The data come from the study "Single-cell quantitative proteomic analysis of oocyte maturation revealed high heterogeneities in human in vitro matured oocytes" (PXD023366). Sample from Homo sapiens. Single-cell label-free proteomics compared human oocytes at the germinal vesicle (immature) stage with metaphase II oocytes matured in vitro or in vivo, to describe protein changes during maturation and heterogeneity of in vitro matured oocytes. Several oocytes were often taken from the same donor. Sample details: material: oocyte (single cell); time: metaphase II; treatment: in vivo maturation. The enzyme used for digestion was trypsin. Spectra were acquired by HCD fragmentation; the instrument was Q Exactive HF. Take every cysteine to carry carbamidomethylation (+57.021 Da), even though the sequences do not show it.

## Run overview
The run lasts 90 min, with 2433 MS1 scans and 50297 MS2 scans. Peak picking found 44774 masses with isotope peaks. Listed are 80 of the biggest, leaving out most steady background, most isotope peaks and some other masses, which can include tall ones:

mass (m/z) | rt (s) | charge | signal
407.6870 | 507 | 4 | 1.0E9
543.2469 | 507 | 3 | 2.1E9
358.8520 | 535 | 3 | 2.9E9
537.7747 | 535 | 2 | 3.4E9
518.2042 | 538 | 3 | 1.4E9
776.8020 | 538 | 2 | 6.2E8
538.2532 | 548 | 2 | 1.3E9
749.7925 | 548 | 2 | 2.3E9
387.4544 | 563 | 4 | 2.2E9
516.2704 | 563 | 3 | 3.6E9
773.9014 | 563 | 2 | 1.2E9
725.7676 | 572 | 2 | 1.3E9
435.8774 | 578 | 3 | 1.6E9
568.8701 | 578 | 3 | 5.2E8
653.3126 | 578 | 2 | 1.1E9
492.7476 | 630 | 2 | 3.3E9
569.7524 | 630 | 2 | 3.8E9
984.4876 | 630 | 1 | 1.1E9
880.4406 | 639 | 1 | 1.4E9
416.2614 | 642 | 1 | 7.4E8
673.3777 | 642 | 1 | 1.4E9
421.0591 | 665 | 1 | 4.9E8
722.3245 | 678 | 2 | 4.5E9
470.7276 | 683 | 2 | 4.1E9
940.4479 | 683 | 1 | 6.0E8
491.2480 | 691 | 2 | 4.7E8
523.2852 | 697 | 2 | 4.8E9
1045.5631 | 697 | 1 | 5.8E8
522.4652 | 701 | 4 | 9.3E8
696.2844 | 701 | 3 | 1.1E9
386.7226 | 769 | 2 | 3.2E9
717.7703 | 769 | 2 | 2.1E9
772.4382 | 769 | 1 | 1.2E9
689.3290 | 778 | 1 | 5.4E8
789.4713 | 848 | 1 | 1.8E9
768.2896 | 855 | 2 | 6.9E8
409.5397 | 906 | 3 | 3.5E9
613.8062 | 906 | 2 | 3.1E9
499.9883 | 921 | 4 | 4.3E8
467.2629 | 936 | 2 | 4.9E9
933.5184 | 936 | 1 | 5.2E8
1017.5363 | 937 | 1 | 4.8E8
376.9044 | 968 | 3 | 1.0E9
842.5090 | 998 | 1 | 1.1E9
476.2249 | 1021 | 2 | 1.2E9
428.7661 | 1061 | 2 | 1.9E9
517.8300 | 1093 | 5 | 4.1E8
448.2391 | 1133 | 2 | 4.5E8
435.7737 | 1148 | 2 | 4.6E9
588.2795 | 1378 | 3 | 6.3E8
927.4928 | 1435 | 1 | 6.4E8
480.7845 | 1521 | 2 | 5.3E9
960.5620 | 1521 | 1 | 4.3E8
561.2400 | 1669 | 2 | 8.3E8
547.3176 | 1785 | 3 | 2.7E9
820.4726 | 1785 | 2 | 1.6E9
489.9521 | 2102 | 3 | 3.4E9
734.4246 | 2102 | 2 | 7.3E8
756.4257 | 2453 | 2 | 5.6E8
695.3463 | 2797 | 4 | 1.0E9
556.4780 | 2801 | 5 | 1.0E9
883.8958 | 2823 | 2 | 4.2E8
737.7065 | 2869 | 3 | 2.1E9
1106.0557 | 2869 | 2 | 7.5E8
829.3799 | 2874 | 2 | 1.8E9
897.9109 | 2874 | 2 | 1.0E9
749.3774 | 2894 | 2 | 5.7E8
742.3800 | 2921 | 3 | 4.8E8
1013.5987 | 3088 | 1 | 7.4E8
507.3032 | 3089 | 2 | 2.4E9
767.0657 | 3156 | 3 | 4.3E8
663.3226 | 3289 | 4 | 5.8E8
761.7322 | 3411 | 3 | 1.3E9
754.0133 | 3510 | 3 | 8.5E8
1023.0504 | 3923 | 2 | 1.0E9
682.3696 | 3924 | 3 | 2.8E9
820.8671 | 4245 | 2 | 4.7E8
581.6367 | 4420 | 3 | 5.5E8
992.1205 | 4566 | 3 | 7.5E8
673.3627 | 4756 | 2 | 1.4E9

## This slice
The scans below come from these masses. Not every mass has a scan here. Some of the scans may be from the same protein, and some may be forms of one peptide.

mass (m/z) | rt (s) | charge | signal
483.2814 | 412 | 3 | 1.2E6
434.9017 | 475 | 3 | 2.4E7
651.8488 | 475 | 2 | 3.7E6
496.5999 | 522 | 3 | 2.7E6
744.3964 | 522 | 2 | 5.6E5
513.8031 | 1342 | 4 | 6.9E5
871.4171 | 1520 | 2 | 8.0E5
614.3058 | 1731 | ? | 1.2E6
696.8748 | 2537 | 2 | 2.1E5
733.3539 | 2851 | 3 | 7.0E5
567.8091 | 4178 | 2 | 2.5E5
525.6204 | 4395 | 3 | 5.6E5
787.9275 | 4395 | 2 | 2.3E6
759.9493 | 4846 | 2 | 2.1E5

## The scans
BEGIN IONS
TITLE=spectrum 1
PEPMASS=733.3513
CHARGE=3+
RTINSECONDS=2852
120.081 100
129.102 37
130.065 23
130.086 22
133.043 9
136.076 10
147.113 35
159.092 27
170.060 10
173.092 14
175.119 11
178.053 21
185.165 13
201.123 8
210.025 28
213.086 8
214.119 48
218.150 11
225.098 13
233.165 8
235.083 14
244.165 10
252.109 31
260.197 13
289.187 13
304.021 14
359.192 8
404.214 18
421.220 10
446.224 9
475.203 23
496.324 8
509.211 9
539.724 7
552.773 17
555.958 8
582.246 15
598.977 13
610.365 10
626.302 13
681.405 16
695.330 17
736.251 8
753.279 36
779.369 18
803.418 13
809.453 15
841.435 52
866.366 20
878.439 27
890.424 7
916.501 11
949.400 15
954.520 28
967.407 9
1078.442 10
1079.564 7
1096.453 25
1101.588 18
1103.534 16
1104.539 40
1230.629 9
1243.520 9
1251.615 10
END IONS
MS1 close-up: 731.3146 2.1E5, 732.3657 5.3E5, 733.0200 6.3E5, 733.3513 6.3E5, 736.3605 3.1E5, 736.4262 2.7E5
Putative peptide: unassigned
Part of the spectrum fits: NHQEEDLTEFLCANHVLK (3+, m/z 733.02): 147.113 -> y1; 252.109 -> b2; 260.197 -> y2; 496.324 -> y4; 509.211 -> b4; 610.365 -> y5; 681.405 -> y6; 753.279 -> b6; 841.435 -> y7; 866.366 -> b7; 954.520 -> y8; 967.407 -> b8; 1096.453 -> b9; 1101.588 -> y9; 1230.629 -> y10; 1243.520 -> b10

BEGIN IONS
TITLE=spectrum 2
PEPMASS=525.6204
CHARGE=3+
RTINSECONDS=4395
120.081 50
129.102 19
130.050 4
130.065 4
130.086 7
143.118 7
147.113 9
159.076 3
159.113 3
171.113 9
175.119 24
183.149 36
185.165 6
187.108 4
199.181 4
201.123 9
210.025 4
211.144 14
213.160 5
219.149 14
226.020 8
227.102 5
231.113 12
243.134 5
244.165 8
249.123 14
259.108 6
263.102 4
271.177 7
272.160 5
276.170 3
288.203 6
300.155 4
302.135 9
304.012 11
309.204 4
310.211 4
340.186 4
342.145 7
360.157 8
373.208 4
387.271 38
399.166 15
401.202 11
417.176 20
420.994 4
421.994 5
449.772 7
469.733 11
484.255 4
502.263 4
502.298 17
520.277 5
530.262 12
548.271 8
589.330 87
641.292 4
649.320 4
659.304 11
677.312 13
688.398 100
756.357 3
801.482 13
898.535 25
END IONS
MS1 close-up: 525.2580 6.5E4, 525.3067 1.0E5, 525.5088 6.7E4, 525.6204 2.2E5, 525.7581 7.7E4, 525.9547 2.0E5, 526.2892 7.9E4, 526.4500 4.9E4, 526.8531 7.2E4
Putative peptide: EFTGLEPIVSDVIR, probability 99%
From: Cochlin (COCH, O43405)
Assignments: 120.081 -> immonium F; 143.118 -> int(GL-CO); 159.076 -> int(TG); 159.113 -> int(VS-CO); 171.113 -> int(GL); 175.119 -> y1; 183.149 -> int(PI-CO); 185.165 -> int(IV-CO); 187.108 -> int(VS); 211.144 -> int(PI); 213.160 -> int(IV); 227.102 -> int(EP); 243.134 -> int(LE); 249.123 -> a2; 259.108 -> b2-H2O; 271.177 -> y2-NH3; 272.160 -> int(TGL); 288.203 -> y2; 300.155 -> int(GLE); 302.135 -> int(VSD); 310.211 -> int(PIV); 340.186 -> int(LEP); 360.157 -> b3-H2O; 387.271 -> y3; 401.202 -> int(TGLE); 417.176 -> b4-H2O; 449.772 -> y8^2; 502.298 -> y4; 520.277 -> a5; 530.262 -> b5-H2O; 548.271 -> b5; 589.330 -> y5; 649.320 -> a6; 659.304 -> b6-H2O; 677.312 -> b6; 688.398 -> y6; 756.357 -> b7-H2O; 801.482 -> y7; 898.535 -> y8

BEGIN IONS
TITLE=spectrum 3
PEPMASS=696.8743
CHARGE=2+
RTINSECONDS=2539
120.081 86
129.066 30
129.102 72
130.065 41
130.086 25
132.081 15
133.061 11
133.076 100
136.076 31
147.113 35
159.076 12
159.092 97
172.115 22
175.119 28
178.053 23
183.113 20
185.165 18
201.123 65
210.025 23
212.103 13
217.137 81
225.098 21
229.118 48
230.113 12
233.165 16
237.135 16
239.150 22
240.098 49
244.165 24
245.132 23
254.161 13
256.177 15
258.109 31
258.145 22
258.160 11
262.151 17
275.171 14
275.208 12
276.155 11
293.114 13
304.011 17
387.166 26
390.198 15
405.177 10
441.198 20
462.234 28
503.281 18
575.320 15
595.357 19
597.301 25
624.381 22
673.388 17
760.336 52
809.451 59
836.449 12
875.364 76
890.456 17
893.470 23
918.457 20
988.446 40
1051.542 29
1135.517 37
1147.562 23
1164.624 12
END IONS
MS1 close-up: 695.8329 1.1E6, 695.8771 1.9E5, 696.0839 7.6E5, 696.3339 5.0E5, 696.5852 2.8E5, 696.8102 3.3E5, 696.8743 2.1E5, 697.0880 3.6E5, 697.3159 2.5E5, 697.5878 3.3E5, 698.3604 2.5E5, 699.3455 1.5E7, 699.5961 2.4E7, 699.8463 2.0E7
Putative peptide: EVIGTGYGILDQK, probability 99%
From: Protein canopy homolog 3 (CNPY3, Q9BT09)
Assignments: 129.102 -> y1-H2O; 130.086 -> y1-NH3; 136.076 -> immonium Y; 147.113 -> y1; 201.123 -> a2; 229.118 -> b2; 258.145 -> y2-NH3; 275.171 -> y2; 390.198 -> y3; 503.281 -> y4; 673.388 -> y6; 836.449 -> y7; 890.456 -> b9; 893.470 -> y8; 1051.542 -> y10; 1164.624 -> y11

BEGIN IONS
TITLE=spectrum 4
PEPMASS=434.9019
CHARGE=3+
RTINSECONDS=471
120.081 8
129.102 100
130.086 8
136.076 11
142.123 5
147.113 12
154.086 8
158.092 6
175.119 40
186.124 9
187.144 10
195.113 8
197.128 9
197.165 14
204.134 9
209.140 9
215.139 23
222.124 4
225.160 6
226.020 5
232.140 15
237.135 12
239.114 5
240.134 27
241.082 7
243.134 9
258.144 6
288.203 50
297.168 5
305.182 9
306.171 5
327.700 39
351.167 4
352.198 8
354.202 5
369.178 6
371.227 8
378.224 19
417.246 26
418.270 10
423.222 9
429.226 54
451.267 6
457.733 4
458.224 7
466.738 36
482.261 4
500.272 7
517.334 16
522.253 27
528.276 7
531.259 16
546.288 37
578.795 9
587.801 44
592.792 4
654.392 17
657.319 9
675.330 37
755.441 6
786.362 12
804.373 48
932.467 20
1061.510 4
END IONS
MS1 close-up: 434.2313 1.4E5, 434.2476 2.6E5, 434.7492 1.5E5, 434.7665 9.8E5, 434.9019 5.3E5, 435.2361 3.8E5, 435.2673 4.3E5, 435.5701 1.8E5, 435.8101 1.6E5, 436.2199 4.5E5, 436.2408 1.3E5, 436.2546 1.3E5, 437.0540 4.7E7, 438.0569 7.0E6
Putative peptide: KLEKEEEEIR, probability 99%
From: Nucleoplasmin-2 (NPM2, Q86SE8)
Assignments: 158.092 -> y1-NH3; 175.119 -> y1; 225.160 -> b2-NH3; 240.134 -> int(EK-H2O); 243.134 -> int(LE); 258.144 -> int(EK); 288.203 -> y2; 306.171 -> b5-NH3^2; 354.202 -> b3-NH3; 371.227 -> b3; 417.246 -> y3; 429.226 -> precursor-NH3^3; 457.733 -> y7-H2O^2; 458.224 -> y7-NH3^2; 466.738 -> y7^2; 500.272 -> int(LEKE); 522.253 -> y8-H2O^2; 528.276 -> y4-H2O; 531.259 -> y8^2; 546.288 -> y4; 578.795 -> y9-H2O^2; 587.801 -> y9^2; 657.319 -> y5-H2O; 675.330 -> y5; 786.362 -> y6-H2O; 804.373 -> y6; 932.467 -> y7; 1061.510 -> y8
Likely interfering peptide: LTHVLTGK (2+, m/z 434.77): 147.113 -> y1; 204.134 -> y2; 215.139 -> b2; 305.182 -> y3; 352.198 -> b3; 451.267 -> b4; 517.334 -> y5; 654.392 -> y6; 755.441 -> y7

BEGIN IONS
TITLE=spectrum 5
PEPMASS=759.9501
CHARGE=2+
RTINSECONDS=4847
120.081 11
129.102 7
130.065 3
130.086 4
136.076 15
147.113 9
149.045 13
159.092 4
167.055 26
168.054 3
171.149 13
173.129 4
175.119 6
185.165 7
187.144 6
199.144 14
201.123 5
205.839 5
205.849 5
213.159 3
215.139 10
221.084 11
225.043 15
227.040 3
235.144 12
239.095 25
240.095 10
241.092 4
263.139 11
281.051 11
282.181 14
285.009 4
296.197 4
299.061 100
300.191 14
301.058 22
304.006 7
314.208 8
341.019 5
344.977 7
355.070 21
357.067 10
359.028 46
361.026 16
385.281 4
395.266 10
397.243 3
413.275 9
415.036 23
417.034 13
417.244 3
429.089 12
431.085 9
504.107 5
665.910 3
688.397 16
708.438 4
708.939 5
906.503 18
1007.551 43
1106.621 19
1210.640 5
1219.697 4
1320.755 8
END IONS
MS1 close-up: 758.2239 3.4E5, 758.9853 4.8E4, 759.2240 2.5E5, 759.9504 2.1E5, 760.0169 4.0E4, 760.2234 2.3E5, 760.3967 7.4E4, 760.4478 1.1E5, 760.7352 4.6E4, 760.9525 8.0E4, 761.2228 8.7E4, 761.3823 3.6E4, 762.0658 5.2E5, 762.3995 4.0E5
Putative peptide: VVTLVTFAGTLLER, probability 99%
From: Bcl-2-like protein 10 (BCL2L10, Q9HD36)
Assignments: 120.081 -> immonium F; 171.149 -> a2; 175.119 -> y1; 199.144 -> b2; 282.181 -> b3-H2O; 296.197 -> int(VTL-H2O); 300.191 -> b3; 314.208 -> int(VTL); 385.281 -> a4; 395.266 -> b4-H2O; 413.275 -> b4; 417.244 -> y3; 688.397 -> y6; 906.503 -> y8; 1007.551 -> y9; 1106.621 -> y10; 1219.697 -> y11; 1320.755 -> y12

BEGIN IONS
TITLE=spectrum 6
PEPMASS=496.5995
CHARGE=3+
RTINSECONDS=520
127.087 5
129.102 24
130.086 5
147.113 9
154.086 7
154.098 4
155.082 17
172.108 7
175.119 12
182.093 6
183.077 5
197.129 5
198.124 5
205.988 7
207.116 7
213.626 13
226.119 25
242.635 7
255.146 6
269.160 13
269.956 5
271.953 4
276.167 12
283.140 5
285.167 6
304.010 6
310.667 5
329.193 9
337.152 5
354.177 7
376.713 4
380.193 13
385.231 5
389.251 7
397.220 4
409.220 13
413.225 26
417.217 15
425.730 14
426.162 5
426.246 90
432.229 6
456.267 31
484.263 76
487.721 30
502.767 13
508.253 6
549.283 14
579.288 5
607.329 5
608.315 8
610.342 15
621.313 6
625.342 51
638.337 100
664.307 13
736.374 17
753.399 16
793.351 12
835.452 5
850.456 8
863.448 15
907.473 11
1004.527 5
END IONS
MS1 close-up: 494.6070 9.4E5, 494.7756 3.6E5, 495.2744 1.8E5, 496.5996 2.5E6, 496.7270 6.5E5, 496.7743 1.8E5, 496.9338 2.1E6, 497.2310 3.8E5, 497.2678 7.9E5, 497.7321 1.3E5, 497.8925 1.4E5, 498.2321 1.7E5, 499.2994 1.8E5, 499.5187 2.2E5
Putative peptide: RQQAPGPQQAPGPR, probability 99%
From: Y-box-binding protein 2 (YBX2, Q9Y2T7)
Assignments: 127.087 -> int(PG-CO); 155.082 -> int(PG); 175.119 -> y1; 198.124 -> int(PQ-CO); 207.116 -> b3^2; 213.626 -> y4^2; 226.119 -> int(PQ); 242.635 -> b4^2; 255.146 -> y2-NH3; 283.140 -> int(GPQ); 285.167 -> b2; 310.667 -> b6-H2O^2; 329.193 -> y3; 354.177 -> int(PQQ); 380.193 -> int(PGPQ); 385.231 -> a3; 409.220 -> y4-NH3; 413.225 -> b3; 417.217 -> y8-NH3^2; 425.730 -> y8^2; 426.246 -> y4; 432.229 -> b8^2; 456.267 -> a4; 484.263 -> b4; 502.767 -> y10^2; 508.253 -> int(PGPQQ); 579.288 -> int(PGPQQA); 608.315 -> y6-NH3; 610.342 -> a6; 621.313 -> b6-NH3; 625.342 -> y6; 638.337 -> b6; 736.374 -> y7-NH3; 753.399 -> y7; 835.452 -> a8; 850.456 -> y8; 863.448 -> b8; 907.473 -> y9; 1004.527 -> y10
Likely interfering peptide: QAEDCITR (2+, m/z 496.73): 276.167 -> y2; 389.251 -> y3; 549.283 -> y4; 664.307 -> y5; 793.351 -> y6

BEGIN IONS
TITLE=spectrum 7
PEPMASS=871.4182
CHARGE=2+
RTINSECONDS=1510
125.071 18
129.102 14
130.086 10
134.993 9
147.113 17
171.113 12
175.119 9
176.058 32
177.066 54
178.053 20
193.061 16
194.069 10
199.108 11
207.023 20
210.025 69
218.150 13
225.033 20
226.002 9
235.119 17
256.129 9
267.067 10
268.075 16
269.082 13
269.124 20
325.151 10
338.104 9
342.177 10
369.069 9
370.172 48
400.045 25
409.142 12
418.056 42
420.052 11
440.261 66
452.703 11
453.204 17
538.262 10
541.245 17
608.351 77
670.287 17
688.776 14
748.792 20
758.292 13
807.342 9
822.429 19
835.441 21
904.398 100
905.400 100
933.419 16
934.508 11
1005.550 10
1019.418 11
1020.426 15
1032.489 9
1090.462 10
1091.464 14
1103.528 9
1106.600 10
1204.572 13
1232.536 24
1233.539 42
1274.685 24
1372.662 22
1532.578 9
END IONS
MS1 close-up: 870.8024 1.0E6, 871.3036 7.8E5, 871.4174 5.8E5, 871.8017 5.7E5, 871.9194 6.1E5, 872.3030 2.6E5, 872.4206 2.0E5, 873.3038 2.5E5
Putative peptide: TPGNPATAVS[+79.9663]GTPAPPAR, probability 60%; else TPGNPATAVSGT[+79.9663]PAPPAR, probability 40%
From: Y-box-binding protein 2 (YBX2, Q9Y2T7)
Assignments (first sequence): 171.113 -> a2; 175.119 -> y1; 199.108 -> b2; 256.129 -> b3; 269.124 -> int(PGN); 342.177 -> a4; 370.172 -> b4; 440.261 -> y4; 538.262 -> b6; 608.351 -> y6; 822.429 -> precursor-H3PO4^2; 835.441 -> y9-H3PO4; 933.419 -> y9; 934.508 -> y10-H3PO4; 1005.550 -> y11-H3PO4; 1032.489 -> y10; 1103.528 -> y11; 1106.600 -> y12-H3PO4; 1204.572 -> y12; 1274.685 -> y14-H3PO4; 1372.662 -> y14

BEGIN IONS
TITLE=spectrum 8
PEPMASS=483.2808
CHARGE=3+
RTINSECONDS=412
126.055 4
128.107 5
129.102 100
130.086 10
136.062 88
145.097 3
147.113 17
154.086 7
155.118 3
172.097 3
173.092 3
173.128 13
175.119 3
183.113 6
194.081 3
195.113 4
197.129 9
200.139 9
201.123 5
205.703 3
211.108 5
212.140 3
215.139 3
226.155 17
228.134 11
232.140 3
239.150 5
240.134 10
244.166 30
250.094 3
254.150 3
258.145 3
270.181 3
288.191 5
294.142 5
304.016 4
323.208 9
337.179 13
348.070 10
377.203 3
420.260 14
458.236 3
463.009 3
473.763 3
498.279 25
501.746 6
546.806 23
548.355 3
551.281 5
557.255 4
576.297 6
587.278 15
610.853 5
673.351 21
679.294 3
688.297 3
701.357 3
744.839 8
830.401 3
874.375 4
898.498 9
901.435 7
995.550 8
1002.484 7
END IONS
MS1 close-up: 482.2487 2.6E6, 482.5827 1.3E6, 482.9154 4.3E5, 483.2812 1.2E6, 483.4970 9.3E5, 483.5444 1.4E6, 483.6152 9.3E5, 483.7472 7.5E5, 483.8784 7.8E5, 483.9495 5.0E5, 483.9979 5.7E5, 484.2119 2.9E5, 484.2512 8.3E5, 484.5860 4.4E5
Putative peptide: VQKPPPKPGAATEK, probability 99%
From: Histone H1.8 (H1-8, Q8IZA3)
Assignments: 129.102 -> y1-H2O; 130.086 -> y1-NH3; 147.113 -> y1; 200.139 -> a2; 211.108 -> b2-NH3; 228.134 -> b2; 258.145 -> y2-H2O; 323.208 -> int(KPP); 337.179 -> y7^2; 377.203 -> y3; 420.260 -> int(KPPP); 498.279 -> y10^2; 546.806 -> y11^2; 576.297 -> y6; 610.853 -> y12^2; 673.351 -> y7; 898.498 -> y9; 995.550 -> y10

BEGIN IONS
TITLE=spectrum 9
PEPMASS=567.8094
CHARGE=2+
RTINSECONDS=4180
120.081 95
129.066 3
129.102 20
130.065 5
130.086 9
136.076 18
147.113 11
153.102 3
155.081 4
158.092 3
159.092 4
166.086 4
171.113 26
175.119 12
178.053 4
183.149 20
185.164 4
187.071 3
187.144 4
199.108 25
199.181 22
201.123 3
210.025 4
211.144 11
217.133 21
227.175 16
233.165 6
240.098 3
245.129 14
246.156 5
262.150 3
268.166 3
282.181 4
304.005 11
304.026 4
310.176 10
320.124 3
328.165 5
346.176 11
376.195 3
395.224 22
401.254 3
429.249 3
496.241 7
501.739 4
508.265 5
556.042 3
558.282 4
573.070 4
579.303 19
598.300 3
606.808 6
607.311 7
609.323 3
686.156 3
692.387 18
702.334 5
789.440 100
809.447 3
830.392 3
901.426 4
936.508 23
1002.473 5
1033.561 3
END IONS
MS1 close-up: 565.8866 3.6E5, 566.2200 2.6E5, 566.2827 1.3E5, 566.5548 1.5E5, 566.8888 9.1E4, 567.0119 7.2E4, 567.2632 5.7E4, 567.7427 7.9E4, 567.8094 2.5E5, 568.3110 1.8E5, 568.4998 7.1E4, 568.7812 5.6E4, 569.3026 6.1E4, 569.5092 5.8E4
Putative peptide: TPFPLAFWR, probability 99%
From: Bcl-2-like protein 10 (BCL2L10, Q9HD36)
Assignments: 120.081 -> immonium F; 158.092 -> y1-NH3; 159.092 -> immonium W; 171.113 -> a2; 175.119 -> y1; 183.149 -> int(PL-CO); 199.108 -> b2; 211.144 -> int(PL); 217.133 -> int(PF-CO); 245.129 -> int(PF); 282.181 -> int(PLA); 328.165 -> b3-H2O; 346.176 -> b3; 395.224 -> y6^2; 429.249 -> int(FPLA); 508.265 -> y3; 579.303 -> y4; 692.387 -> y5; 789.440 -> y6; 936.508 -> y7; 1033.561 -> y8

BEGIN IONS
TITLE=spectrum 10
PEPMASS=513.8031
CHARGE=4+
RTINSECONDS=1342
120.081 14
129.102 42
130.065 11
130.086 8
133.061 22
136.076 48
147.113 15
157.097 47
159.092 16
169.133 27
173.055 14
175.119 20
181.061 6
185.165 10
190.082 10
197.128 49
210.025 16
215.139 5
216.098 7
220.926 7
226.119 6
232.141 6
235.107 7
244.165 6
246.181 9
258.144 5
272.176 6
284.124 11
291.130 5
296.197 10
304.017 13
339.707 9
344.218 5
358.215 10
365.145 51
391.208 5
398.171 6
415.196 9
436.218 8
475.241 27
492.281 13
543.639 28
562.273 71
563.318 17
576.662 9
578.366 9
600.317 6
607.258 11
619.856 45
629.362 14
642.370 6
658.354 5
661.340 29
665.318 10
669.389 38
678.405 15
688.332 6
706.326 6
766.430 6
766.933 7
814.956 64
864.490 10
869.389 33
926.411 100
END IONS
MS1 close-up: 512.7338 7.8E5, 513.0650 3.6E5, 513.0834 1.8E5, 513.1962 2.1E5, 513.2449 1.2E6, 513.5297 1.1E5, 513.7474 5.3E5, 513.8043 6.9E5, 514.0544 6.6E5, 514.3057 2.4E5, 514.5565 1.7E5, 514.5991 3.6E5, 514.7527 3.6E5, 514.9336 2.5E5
Putative peptide: KPVVPGHVLVCPLRPVER, probability 99%
From: Bis(5'-adenosyl)-triphosphatase (FHIT, P49789)
Assignments: 175.119 -> y1; 296.197 -> int(PVV); 358.215 -> b7^2; 391.208 -> int(VPGH); 492.281 -> y12^3; 543.639 -> y14^3; 563.318 -> y9^2; 576.662 -> y15^3; 578.366 -> b6; 619.856 -> y10^2; 642.370 -> b12^2; 669.389 -> y11^2; 766.430 -> y13^2; 766.933 -> y13^2 iso1; 814.956 -> y14^2; 864.490 -> y15^2

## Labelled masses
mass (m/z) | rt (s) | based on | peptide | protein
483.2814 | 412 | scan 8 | VQKPPPKPGAATEK | H1-8
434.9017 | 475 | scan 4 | KLEKEEEEIR | NPM2
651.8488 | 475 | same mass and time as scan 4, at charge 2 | KLEKEEEEIR | NPM2
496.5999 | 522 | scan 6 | RQQAPGPQQAPGPR | YBX2
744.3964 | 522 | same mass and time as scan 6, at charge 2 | RQQAPGPQQAPGPR | YBX2
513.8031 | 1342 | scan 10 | KPVVPGHVLVCPLRPVER | FHIT
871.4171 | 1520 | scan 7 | TPGNPATAVS[+79.9663]GTPAPPAR (site uncertain) | YBX2
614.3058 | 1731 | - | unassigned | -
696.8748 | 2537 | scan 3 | EVIGTGYGILDQK | CNPY3
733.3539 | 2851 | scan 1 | unassigned | -
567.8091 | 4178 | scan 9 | TPFPLAFWR | BCL2L10
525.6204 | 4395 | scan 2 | EFTGLEPIVSDVIR | COCH
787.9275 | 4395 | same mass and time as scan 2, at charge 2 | EFTGLEPIVSDVIR | COCH
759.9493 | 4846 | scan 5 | VVTLVTFAGTLLER | BCL2L10

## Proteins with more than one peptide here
- Scans 5 and 9: 2 peptides of Bcl-2-like protein 10 (BCL2L10, Q9HD36). These scans cover residues 97-110 and 172-180 of its 204 residues.
- Scans 6 and 7: 2 peptides of Y-box-binding protein 2 (YBX2, Q9Y2T7). These scans cover residues 65-82 and 329-342 of its 364 residues.